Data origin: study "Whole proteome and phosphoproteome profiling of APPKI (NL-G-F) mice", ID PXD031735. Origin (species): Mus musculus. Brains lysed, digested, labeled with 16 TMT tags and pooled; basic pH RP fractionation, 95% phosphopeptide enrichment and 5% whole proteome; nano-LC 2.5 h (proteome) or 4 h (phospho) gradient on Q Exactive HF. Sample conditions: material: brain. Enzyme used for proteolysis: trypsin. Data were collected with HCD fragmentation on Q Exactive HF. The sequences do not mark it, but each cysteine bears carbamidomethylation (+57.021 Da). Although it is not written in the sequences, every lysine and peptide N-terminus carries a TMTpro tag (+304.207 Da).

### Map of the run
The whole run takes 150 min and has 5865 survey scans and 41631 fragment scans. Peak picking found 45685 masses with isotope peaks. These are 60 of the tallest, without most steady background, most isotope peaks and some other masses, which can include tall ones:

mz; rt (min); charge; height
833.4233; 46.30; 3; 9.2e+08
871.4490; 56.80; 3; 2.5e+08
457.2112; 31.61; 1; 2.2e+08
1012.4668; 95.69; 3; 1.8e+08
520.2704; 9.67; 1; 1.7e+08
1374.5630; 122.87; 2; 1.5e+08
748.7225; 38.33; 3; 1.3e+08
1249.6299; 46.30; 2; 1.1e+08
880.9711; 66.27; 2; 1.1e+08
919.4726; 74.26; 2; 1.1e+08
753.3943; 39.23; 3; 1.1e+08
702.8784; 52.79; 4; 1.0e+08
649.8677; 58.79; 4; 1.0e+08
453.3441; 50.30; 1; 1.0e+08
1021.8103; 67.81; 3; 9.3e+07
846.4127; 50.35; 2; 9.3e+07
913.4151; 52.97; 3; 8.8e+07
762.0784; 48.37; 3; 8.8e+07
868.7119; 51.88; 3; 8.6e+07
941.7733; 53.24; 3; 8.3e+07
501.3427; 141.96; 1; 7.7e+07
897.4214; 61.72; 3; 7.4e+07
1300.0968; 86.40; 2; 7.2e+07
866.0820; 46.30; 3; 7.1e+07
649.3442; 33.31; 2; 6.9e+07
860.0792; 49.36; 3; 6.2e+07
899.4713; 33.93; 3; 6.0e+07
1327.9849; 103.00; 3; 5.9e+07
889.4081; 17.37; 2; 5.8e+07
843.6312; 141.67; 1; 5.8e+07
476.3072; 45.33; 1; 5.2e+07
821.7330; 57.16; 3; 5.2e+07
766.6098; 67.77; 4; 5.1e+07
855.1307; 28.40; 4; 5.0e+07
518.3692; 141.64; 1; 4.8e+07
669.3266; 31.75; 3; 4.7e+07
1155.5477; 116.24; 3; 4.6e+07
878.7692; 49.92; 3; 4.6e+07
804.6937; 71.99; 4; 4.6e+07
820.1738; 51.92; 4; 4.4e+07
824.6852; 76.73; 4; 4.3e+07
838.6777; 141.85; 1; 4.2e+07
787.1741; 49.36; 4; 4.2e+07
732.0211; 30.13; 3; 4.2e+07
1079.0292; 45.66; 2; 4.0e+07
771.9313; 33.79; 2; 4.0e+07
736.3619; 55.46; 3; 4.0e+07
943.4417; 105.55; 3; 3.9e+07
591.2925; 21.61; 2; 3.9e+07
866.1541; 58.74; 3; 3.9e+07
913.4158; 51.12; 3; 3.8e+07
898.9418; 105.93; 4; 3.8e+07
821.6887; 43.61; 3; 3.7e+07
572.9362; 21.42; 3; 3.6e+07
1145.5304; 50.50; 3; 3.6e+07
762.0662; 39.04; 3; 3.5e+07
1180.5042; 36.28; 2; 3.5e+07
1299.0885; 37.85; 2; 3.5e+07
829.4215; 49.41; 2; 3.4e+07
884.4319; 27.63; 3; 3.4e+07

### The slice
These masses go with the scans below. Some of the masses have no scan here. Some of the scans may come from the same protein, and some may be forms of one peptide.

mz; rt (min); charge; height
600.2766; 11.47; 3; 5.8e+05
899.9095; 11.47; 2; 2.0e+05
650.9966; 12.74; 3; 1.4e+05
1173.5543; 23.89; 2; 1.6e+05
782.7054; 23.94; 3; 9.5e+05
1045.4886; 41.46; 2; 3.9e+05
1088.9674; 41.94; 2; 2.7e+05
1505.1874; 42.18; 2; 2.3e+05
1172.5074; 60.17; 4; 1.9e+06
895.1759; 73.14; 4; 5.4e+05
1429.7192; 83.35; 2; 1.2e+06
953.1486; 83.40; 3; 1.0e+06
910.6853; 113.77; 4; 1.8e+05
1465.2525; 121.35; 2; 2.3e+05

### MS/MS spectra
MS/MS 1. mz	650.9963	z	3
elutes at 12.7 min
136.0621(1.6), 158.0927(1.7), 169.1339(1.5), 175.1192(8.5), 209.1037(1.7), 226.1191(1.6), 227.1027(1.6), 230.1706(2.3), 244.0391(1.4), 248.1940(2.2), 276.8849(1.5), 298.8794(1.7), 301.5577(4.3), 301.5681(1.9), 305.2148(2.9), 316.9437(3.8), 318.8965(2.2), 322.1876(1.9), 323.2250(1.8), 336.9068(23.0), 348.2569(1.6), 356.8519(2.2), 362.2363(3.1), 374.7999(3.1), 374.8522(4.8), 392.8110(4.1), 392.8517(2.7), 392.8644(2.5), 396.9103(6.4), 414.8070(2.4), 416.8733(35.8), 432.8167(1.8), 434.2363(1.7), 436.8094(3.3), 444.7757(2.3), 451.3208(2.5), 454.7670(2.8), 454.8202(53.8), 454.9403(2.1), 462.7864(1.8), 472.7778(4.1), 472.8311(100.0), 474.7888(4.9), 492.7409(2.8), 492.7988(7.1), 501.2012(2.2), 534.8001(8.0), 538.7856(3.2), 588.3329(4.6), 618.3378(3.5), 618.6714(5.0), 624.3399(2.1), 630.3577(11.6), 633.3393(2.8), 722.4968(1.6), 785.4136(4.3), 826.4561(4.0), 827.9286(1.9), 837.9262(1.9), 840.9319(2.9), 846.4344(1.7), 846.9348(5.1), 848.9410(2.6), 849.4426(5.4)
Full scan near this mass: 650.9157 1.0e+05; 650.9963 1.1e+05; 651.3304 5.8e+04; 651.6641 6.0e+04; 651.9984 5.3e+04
Annotated peaks:
  175.1192 y(1)
  434.2363 y(4)
  630.3577 y(6)
  534.8001 y(10)(2+)
  362.2363 b(1)
  588.3329 b(3)
  158.0927 y(1)-NH3
  826.4561 y(8)-NH3
  633.3393 y(12)-H3PO4(2+)
  785.4136 b(5)-H3PO4
  618.3378 prec-H3PO4(3+)
  305.2148 intact tag
  618.6714 prec-H3PO4(3+) M+1
Peptide matches:
1. GPEQS[Phospho]PQGRPVGTTR: 85%
Source protein: Fibronectin type III domain-containing protein 4 (Fndc4, Q3TR08)

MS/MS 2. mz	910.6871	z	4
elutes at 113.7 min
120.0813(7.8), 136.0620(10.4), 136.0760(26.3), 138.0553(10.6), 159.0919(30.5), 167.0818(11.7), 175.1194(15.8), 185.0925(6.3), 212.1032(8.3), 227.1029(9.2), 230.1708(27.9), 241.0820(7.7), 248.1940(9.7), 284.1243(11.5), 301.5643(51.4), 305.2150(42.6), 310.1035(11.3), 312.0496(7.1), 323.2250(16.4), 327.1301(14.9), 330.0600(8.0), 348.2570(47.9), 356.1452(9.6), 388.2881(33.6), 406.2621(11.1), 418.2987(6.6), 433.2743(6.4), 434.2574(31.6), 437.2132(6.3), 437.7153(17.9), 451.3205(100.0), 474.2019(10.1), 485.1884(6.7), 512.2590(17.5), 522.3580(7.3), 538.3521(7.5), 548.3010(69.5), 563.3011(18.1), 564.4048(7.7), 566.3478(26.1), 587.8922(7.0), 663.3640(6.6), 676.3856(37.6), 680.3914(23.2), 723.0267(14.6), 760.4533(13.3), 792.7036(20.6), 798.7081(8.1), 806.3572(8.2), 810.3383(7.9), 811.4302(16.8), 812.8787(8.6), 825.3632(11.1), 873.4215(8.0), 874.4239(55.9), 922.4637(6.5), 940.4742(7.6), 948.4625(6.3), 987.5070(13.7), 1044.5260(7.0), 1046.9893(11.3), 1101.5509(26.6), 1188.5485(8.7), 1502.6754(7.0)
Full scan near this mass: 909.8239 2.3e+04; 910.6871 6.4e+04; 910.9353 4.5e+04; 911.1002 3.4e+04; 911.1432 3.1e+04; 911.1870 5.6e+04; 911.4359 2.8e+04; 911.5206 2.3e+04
Annotated peaks:
  451.3205 y(1)
  566.3478 y(2)
  680.3914 y(3)
  811.4302 y(4)
  940.4742 y(5)
  434.2574 b(1)
  548.3010 b(2)
  874.4239 b(5)
  987.5070 b(6)
  1044.5260 b(7)
  1101.5509 b(8)
  825.3632 b(20)(3+)
  663.3640 y(3)-NH3
  922.4637 y(5)-H2O
  1046.9893 b(17)-H3PO4(2+)
  1188.5485 b(20)-H3PO4(2+)
  406.2621 a(1)
  212.1032 int NP
  284.1243 int PAD
  327.1301 int PND
  159.0919 W immonium
  305.2150 intact tag
Peptide matches:
1. ENPNDLGGWAAHGDRES[Phospho]PADLLEMNDK: 99%
Source protein: Reticulon-3 (Rtn3, Q9ES97)

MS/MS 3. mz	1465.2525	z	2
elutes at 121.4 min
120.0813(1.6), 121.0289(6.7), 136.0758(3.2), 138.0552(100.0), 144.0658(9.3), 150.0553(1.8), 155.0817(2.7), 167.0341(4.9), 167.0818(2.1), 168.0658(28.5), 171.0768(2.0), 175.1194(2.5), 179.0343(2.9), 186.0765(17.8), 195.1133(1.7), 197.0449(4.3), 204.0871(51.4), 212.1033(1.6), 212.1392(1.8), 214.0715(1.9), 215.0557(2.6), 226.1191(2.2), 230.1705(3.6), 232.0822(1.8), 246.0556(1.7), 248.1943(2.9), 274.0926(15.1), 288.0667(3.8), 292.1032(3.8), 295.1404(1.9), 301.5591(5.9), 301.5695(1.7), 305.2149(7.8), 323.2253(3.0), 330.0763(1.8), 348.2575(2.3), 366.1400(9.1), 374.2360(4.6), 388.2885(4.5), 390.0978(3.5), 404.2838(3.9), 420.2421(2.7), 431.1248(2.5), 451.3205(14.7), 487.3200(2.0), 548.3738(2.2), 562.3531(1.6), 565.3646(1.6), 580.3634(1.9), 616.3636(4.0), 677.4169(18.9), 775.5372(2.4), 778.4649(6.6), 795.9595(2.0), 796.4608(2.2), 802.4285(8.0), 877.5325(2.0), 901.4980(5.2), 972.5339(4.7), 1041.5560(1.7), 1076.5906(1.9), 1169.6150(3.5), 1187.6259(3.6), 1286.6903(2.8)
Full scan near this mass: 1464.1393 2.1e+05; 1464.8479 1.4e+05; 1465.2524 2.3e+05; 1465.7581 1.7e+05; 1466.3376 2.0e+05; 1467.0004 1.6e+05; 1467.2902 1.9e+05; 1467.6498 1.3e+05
Annotated peaks:
  451.3205 y(1)
  580.3634 y(2)
  677.4169 y(3)
  778.4649 y(4)
  877.5325 y(5)
  562.3531 y(2)-H2O
  487.3200 b(2)-H3PO4
  616.3636 b(3)-H3PO4
  802.4285 b(5)-H3PO4
  901.4980 b(6)-H3PO4
  972.5339 b(7)-H3PO4
  1187.6259 b(9)-H3PO4
  1286.6903 b(10)-H3PO4
  305.2149 intact tag
Peptide matches:
1. S[Phospho]LEGEVASQVPNTLNEVTPEK: 99%
Source protein: Reticulon-3 (Rtn3, Q9ES97)

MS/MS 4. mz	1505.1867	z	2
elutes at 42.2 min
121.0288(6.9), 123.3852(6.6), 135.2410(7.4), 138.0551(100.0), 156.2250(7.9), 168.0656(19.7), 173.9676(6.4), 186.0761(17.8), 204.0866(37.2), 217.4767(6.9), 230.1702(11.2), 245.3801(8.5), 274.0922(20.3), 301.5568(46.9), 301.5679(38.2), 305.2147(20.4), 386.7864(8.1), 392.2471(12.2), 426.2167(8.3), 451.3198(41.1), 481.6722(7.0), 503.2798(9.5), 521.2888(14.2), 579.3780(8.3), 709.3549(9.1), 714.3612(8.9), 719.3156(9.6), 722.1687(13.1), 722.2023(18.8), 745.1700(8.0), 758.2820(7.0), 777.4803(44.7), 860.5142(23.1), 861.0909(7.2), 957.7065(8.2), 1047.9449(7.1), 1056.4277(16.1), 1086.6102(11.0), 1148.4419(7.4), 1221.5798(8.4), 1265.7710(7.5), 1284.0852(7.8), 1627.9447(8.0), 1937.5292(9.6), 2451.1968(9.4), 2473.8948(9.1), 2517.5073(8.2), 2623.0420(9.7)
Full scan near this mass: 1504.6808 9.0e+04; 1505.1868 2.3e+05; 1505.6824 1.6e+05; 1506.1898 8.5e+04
Annotated peaks:
  451.3198 y(1)
  579.3780 y(2)
  777.4803 y(4)
  392.2471 b(1)
  521.2888 b(2)
  860.5142 y(5)-H3PO4
  1086.6102 y(7)-H3PO4
  503.2798 b(2)-H2O
  305.2147 intact tag
Peptide matches:
1. SEMCENSEQPQAQPET[Phospho]PTQK as its M+2 isotope: 75%
2. SEMCEN[Deamidated]S[Phospho]EQPQAQPETPTQK as its M+1 isotope: 5%
Source protein: Reticulon-3 (Rtn3, Q9ES97)

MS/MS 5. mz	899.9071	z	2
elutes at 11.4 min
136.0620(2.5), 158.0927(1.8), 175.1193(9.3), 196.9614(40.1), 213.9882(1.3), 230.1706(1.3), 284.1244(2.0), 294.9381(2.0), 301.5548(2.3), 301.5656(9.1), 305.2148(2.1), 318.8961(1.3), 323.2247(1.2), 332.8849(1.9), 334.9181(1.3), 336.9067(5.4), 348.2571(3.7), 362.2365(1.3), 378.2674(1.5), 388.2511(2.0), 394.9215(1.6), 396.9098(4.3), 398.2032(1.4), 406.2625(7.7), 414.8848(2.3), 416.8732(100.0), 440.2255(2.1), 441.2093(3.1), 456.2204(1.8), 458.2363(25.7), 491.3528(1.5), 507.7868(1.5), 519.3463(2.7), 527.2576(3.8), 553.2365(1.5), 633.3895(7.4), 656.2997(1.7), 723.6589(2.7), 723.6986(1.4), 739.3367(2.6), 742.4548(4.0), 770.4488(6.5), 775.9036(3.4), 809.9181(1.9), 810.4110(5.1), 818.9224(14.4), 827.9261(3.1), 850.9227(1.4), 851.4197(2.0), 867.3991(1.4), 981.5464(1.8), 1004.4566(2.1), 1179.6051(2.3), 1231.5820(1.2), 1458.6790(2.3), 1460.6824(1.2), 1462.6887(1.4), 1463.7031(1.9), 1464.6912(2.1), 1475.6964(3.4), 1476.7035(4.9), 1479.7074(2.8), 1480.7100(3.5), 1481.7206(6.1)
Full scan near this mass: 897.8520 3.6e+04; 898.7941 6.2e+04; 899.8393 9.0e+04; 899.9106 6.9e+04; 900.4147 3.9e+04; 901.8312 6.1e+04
Annotated peaks:
  175.1193 y(1)
  458.2363 y(4)
  406.2625 b(1)
  519.3463 b(2)
  633.3895 b(3)
  770.4488 b(4)
  158.0927 y(1)-NH3
  440.2255 y(4)-H2O
  441.2093 y(4)-NH3
  527.2576 y(5)-H3PO4
  656.2997 y(6)-H3PO4
  981.5464 b(6)-CH4SO
  378.2674 a(1)
  491.3528 a(2)
  742.4548 a(4)
  850.9227 prec-H3PO4(2+)
  284.1244 int PGE
  305.2148 intact tag
  851.4197 prec-H3PO4(2+) M+1
Peptide matches:
1. TINHQM[Oxidation]ES[Phospho]PGER: 99%
Source protein: LIM and calponin homology domains-containing protein 1 (Limch1, Q3UH68)

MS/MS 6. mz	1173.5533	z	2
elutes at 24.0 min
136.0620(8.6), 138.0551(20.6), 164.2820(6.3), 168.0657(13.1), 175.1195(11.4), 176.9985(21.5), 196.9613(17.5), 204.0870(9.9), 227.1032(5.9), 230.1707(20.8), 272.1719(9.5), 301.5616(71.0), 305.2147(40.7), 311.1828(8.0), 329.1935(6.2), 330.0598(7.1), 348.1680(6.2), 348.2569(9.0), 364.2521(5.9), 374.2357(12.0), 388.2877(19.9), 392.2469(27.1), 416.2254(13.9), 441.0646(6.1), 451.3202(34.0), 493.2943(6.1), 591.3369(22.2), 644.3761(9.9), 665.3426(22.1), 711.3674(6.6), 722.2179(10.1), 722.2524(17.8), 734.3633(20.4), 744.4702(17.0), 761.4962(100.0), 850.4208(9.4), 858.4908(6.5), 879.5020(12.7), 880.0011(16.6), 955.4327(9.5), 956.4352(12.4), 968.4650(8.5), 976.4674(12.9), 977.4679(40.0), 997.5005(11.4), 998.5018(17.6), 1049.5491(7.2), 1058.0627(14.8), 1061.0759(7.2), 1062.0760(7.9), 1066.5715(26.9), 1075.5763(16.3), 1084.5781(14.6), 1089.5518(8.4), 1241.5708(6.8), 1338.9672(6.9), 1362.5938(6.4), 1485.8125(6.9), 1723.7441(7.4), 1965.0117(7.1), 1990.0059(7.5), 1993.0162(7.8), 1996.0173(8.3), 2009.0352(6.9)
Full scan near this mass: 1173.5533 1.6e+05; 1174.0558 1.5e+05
Annotated peaks:
  451.3202 y(1)
  761.4962 y(4)
  392.2469 b(1)
  493.2943 b(2)
  665.3426 b(4)
  744.4702 y(4)-NH3
  998.5018 y(6)-NH3
  734.3633 b(5)-H3PO4
  976.4674 b(7)-H3PO4
  1089.5518 b(8)-H3PO4
  364.2521 a(1)
  311.1828 int PGR
  305.2147 intact tag
Peptide matches:
1. STGDS[Phospho]QNLGSSS[Phospho]PGRK: 75%
2. STGDS[Phospho]QNLGS[Phospho]SSPGRK: 15%
3. STGDS[Phospho]QNLGSS[Phospho]SPGRK: 10%
The doubt is over which residue is modified.
Source protein: Growth arrest-specific protein 7 (Gas7, F6QB26)

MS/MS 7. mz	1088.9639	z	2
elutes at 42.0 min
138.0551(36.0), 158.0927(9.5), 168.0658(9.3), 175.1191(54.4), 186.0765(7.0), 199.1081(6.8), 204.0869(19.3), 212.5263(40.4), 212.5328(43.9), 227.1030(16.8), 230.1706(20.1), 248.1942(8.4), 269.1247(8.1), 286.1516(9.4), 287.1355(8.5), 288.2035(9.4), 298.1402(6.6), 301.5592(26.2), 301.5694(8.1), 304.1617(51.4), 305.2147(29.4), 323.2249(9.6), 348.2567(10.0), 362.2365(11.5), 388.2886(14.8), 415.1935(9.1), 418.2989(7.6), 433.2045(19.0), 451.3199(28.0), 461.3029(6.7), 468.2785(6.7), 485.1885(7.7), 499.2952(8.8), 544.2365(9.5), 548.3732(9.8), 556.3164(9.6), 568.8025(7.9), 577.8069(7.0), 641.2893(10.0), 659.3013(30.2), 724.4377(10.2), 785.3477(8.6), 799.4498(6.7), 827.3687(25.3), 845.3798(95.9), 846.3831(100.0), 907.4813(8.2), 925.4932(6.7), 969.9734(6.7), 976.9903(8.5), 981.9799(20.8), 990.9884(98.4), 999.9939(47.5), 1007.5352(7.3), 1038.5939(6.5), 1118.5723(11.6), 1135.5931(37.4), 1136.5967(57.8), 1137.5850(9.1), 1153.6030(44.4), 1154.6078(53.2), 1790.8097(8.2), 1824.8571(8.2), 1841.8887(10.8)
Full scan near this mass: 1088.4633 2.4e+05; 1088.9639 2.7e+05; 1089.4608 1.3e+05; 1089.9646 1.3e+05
Annotated peaks:
  175.1191 y(1)
  304.1617 y(2)
  433.2045 y(3)
  659.3013 y(5)
  845.3798 y(6)
  362.2365 b(1)
  499.2952 b(2)
  556.3164 b(3)
  158.0927 y(1)-NH3
  286.1516 y(2)-H2O
  287.1355 y(2)-NH3
  415.1935 y(3)-H2O
  544.2365 y(4)-H2O
  641.2893 y(5)-H2O
  827.3687 y(6)-H2O
  485.1885 int PEEE
  305.2147 intact tag
  846.3831 y(6) M+1
Peptide matches:
1. GHGS[Phospho]RGS[Phospho]LDWPEEER as its M+1 isotope: 99%
Source protein: Centrosomal protein of 170 kDa protein B (Cep170b, Q80U49)

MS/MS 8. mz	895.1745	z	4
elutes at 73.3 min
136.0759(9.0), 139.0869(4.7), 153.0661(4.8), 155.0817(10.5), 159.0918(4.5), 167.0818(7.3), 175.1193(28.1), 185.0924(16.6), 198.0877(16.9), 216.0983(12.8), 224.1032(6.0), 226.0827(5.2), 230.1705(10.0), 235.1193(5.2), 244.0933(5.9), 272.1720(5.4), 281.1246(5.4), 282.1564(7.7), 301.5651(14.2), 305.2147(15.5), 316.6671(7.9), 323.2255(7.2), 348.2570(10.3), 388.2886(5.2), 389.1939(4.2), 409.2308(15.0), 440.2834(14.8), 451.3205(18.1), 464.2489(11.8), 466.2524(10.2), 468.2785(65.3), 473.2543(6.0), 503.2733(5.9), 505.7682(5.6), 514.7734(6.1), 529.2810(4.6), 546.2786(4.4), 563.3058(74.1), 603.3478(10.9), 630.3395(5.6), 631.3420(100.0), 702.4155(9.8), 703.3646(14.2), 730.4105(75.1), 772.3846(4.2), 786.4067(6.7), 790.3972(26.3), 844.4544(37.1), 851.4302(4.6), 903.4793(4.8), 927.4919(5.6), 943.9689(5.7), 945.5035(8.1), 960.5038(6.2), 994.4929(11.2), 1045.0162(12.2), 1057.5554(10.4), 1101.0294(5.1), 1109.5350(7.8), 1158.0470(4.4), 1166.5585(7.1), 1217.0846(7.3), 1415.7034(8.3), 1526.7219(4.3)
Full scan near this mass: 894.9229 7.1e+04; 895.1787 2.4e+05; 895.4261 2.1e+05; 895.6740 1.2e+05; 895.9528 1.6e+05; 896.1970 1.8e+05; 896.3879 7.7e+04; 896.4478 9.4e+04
Annotated peaks:
  175.1193 y(1)
  409.2308 y(3)
  466.2524 y(4)
  563.3058 y(5)
  282.1564 y(5)(2+)
  468.2785 b(1)
  631.3420 b(2)
  730.4105 b(3)
  844.4544 b(4)
  945.5035 b(5)
  546.2786 y(5)-NH3
  316.6671 y(6)-H3PO4(2+)
  703.3646 y(7)-H3PO4
  790.3972 y(8)-H3PO4
  903.4793 y(9)-H3PO4
  960.5038 y(10)-H3PO4
  1057.5554 y(11)-H3PO4
  529.2810 y(11)-H3PO4(2+)
  1415.7034 y(15)-H3PO4
  786.4067 y(16)-H3PO4(2+)
  943.9689 y(18)-H3PO4(2+)
  994.4929 y(19)-H3PO4(2+)
  1045.0162 y(20)-H3PO4(2+)
  1109.5350 y(21)-H3PO4(2+)
  1166.5585 y(22)-H3PO4(2+)
  1217.0846 y(23)-H3PO4(2+)
  927.4919 b(5)-H2O
  440.2834 a(1)
  603.3478 a(2)
  702.4155 a(3)
  155.0817 int PG
  167.0818 int PS-H2O
  185.0924 int PS
  198.0877 int NT-H2O
  216.0983 int NT
  226.0827 int NE-H2O
  235.1193 int PH
  244.0933 int NE
  389.1939 int PGPH
  136.0759 Y immonium
  159.0918 W immonium
  305.2147 intact tag
Peptide matches:
1. YYVNTTTNETTWERPSSSPGISAS[Phospho]PGPHR as its M+1 isotope: 99%
Source protein: Growth arrest-specific protein 7 (Gas7, F6QB26)

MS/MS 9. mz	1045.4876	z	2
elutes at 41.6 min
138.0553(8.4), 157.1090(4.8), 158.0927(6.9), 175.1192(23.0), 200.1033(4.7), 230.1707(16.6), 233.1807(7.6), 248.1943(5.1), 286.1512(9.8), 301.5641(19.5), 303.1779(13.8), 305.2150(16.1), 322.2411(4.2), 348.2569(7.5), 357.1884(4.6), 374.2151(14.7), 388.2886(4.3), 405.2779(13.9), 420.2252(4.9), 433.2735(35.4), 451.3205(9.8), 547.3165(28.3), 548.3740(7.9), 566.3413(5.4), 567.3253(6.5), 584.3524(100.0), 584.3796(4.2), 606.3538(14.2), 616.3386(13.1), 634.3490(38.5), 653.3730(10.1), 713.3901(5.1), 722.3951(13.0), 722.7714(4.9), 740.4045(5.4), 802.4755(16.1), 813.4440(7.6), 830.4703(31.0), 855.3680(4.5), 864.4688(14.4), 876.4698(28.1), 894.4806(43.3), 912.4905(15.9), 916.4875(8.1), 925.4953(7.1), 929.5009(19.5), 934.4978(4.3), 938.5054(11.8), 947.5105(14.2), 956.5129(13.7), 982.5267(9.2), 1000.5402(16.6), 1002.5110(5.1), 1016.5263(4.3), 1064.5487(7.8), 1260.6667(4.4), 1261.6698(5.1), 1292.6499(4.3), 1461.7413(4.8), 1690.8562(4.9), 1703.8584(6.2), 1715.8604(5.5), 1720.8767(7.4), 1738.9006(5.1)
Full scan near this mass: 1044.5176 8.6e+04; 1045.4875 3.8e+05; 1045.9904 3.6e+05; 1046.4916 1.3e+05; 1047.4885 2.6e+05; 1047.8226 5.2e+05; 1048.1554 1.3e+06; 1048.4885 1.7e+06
Annotated peaks:
  175.1192 y(1)
  303.1779 y(2)
  374.2151 y(3)
  584.3524 y(5)
  433.2735 b(1)
  547.3165 b(2)
  634.3490 b(3)
  830.4703 b(5)
  157.1090 y(1)-H2O
  158.0927 y(1)-NH3
  286.1512 y(2)-NH3
  357.1884 y(3)-NH3
  567.3253 y(5)-NH3
  653.3730 y(6)-H3PO4
  740.4045 y(7)-H3PO4
  894.4806 y(9)-H3PO4
  616.3386 b(3)-H2O
  713.3901 b(4)-H2O
  813.4440 b(5)-NH3
  1000.5402 b(7)-H3PO4
  405.2779 a(1)
  606.3538 a(3)
  802.4755 a(5)
  200.1033 int AQ
  305.2150 intact tag
Peptide matches:
1. QNSPVTS[Phospho]PGSS[Phospho]PLAQR: 90%
2. QNSPVT[Phospho]SPGSS[Phospho]PLAQR: 5%
The doubt is over which residue is modified.
Source protein: E3 ubiquitin-protein ligase CBL-B (Cblb, Q3TTA7)

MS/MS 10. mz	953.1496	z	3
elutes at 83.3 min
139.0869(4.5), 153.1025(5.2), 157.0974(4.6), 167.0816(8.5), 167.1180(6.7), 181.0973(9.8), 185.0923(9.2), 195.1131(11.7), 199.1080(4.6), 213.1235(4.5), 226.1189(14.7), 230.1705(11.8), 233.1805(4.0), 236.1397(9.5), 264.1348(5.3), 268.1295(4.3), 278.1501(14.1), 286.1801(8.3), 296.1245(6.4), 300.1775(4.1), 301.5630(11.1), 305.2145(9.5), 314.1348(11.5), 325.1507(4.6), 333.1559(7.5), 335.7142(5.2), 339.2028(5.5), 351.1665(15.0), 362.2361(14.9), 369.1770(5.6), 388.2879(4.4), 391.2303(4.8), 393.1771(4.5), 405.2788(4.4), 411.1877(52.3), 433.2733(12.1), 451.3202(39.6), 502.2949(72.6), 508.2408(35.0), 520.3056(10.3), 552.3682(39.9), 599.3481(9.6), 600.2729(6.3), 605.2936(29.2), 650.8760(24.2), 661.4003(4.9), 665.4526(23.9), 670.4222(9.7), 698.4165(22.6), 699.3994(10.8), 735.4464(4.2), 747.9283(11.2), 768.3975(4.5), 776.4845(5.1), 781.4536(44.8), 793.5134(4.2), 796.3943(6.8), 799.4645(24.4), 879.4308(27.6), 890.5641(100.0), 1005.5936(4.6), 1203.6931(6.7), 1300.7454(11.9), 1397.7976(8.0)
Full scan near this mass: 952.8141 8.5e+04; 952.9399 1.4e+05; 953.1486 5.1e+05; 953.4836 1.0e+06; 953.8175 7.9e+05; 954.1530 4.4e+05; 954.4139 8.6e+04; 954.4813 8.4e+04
Annotated peaks:
  451.3202 y(1)
  552.3682 y(2)
  665.4526 y(3)
  793.5134 y(4)
  890.5641 y(5)
  1005.5936 y(6)
  1203.6931 y(8)
  1300.7454 y(9)
  650.8760 y(9)(2+)
  1397.7976 y(10)
  699.3994 y(10)(2+)
  747.9283 y(11)(2+)
  362.2361 b(1)
  433.2733 b(2)
  600.2729 b(3)
  796.3943 b(5)
  776.4845 y(4)-NH3
  502.2949 b(3)-H3PO4
  599.3481 b(4)-H3PO4
  698.4165 b(5)-H3PO4
  799.4645 b(6)-H3PO4
  879.4308 b(6)-H2O
  405.2788 a(2)
  768.3975 a(5)
  157.0974 int PS-CO
  167.0816 int PS-H2O
  167.1180 int PP-CO
  181.0973 int TP-H2O
  185.0923 int PS
  195.1131 int PP
  199.1080 int TP
  226.1189 int PQ
  296.1245 int PTD-H2O
  314.1348 int PTD
  339.2028 int PQL
  411.1877 int PPTD
  508.2408 int PPPTD
  605.2936 int PPPPTD
  305.2145 intact tag
Peptide matches:
1. GAS[Phospho]PVTPSTT[Phospho]PPPPTDPQLTK: 50%
2. GAS[Phospho]PVTPS[Phospho]TTPPPPTDPQLTK: 20%
3. GAS[Phospho]PVTPST[Phospho]TPPPPTDPQLTK: 15%
4. GAS[Phospho]PVT[Phospho]PSTTPPPPTDPQLTK: 10%
The doubt is over which residue is modified.
Source protein: Centrosomal protein of 170 kDa protein B (Cep170b, Q80U49)

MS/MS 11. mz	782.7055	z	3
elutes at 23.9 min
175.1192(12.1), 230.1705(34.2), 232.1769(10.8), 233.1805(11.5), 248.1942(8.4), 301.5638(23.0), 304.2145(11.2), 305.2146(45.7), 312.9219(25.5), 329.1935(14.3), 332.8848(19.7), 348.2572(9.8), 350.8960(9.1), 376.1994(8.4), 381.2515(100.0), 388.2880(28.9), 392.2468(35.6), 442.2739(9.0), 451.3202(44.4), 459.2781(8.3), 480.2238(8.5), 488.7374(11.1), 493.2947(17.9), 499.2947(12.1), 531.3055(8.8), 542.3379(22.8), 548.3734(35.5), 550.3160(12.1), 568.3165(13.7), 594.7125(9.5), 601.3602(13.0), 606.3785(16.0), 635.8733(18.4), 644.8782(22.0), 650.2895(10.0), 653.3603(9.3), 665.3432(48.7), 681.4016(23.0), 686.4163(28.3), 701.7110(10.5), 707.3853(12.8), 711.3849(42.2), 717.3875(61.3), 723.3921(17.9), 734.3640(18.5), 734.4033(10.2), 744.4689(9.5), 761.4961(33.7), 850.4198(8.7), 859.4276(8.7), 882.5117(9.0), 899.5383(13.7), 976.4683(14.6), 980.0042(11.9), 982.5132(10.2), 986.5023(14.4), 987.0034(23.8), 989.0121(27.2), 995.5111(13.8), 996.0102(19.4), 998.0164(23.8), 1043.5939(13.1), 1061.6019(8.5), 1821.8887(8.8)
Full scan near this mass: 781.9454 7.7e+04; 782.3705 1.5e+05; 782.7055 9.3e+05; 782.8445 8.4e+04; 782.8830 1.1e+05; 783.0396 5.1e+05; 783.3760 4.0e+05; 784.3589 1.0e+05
Annotated peaks:
  451.3202 y(1)
  304.2145 y(2)(2+)
  761.4961 y(4)
  381.2515 y(4)(2+)
  392.2468 b(1)
  493.2947 b(2)
  550.3160 b(3)
  665.3432 b(4)
  744.4689 y(4)-NH3
  459.2781 y(6)-H3PO4(2+)
  1061.6019 y(8)-H3PO4
  531.3055 y(8)-H3PO4(2+)
  734.3640 b(5)-H3PO4
  976.4683 b(7)-H3PO4
  305.2146 intact tag
Peptide matches:
1. STGDS[Phospho]QNLGSSS[Phospho]PGRK: 80%
2. STGDS[Phospho]QNLGSS[Phospho]SPGRK: 15%
The doubt is over which residue is modified.
Source protein: Growth arrest-specific protein 7 (Gas7, F6QB26)

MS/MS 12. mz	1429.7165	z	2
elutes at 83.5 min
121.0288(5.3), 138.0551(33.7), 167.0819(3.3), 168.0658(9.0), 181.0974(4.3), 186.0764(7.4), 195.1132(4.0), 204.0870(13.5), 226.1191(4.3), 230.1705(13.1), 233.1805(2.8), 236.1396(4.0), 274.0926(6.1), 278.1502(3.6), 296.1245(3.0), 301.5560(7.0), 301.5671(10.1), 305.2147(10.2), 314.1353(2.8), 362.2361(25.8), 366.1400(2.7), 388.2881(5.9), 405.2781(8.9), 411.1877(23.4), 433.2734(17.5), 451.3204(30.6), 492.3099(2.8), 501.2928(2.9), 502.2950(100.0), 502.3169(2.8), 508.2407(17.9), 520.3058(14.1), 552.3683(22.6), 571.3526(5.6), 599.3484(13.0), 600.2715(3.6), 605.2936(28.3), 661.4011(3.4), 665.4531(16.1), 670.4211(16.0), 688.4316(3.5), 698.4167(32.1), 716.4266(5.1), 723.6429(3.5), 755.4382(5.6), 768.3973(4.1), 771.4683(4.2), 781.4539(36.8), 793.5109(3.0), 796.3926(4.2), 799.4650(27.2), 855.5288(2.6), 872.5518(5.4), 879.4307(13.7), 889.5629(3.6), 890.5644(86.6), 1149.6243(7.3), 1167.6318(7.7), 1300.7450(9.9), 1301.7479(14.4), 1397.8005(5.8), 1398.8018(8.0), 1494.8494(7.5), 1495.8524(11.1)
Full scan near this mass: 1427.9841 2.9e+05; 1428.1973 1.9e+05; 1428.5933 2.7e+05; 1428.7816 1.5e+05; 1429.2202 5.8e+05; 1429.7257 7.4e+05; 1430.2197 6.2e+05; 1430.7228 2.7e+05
Annotated peaks:
  451.3204 y(1)
  552.3683 y(2)
  665.4531 y(3)
  793.5109 y(4)
  890.5644 y(5)
  1300.7450 y(9)
  1397.8005 y(10)
  1494.8494 y(11)
  362.2361 b(1)
  433.2734 b(2)
  600.2715 b(3)
  796.3926 b(5)
  872.5518 y(5)-H2O
  502.2950 b(3)-H3PO4
  599.3484 b(4)-H3PO4
  698.4167 b(5)-H3PO4
  799.4650 b(6)-H3PO4
  879.4307 b(6)-H2O
  405.2781 a(2)
  768.3973 a(5)
  195.1132 int PP
  226.1191 int PQ
  296.1245 int PTD-H2O
  314.1353 int PTD
  411.1877 int PPTD
  508.2407 int PPPTD
  605.2936 int PPPPTD
  305.2147 intact tag
  1301.7479 y(9) M+1
  1398.8018 y(10) M+1
  1495.8524 y(11) M+1
Peptide matches:
1. GAS[Phospho]PVTPSTT[Phospho]PPPPTDPQLTK as its M+1 isotope: 65%
2. GAS[Phospho]PVTPS[Phospho]TTPPPPTDPQLTK as its M+1 isotope: 15%
3. GAS[Phospho]PVTPST[Phospho]TPPPPTDPQLTK as its M+1 isotope: 15%
The doubt is over which residue is modified.
Source protein: Centrosomal protein of 170 kDa protein B (Cep170b, Q80U49)

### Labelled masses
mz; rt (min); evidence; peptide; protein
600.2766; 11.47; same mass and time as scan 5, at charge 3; TINHQM[Oxidation]ES[Phospho]PGER; Limch1
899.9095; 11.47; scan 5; TINHQM[Oxidation]ES[Phospho]PGER; Limch1
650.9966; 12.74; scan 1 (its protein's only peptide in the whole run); GPEQS[Phospho]PQGRPVGTTR; Fndc4 (rests on one peptide)
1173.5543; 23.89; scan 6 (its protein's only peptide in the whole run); STGDS[Phospho]QNLGSSS[Phospho]PGRK (site uncertain); Gas7 (rests on one peptide)
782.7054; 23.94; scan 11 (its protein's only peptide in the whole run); STGDS[Phospho]QNLGSSS[Phospho]PGRK (site uncertain); Gas7 (rests on one peptide)
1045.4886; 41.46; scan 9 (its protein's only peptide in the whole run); QNSPVTS[Phospho]PGSS[Phospho]PLAQR (site uncertain); Cblb (rests on one peptide)
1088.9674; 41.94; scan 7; GHGS[Phospho]RGS[Phospho]LDWPEEER as its M+1 isotope; Cep170b
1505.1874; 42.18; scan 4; SEMCENSEQPQAQPET[Phospho]PTQK as its M+2 isotope (modification uncertain); Rtn3
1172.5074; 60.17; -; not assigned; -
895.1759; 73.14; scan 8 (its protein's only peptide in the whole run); YYVNTTTNETTWERPSSSPGISAS[Phospho]PGPHR as its M+1 isotope; Gas7 (rests on one peptide)
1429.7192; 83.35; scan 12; GAS[Phospho]PVTPSTT[Phospho]PPPPTDPQLTK as its M+1 isotope (site uncertain); Cep170b
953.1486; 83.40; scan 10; GAS[Phospho]PVTPSTT[Phospho]PPPPTDPQLTK (site uncertain); Cep170b
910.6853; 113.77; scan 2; ENPNDLGGWAAHGDRES[Phospho]PADLLEMNDK; Rtn3
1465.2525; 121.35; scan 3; S[Phospho]LEGEVASQVPNTLNEVTPEK; Rtn3

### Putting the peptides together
- Scans 2, 3 and 4: 3 peptides of Reticulon-3 (Rtn3, Q9ES97). These scans cover residues 254-280 and 509-549 of its 964 residues.
- Scans 6, 8 and 11: 2 peptides of Growth arrest-specific protein 7 (Gas7, F6QB26). These scans cover residues 94-122 and 152-167 of its 476 residues.
- Scans 7, 10 and 12: 2 peptides of Centrosomal protein of 170 kDa protein B (Cep170b, Q80U49). These scans cover residues 532-552 and 1026-1040 of its 1574 residues.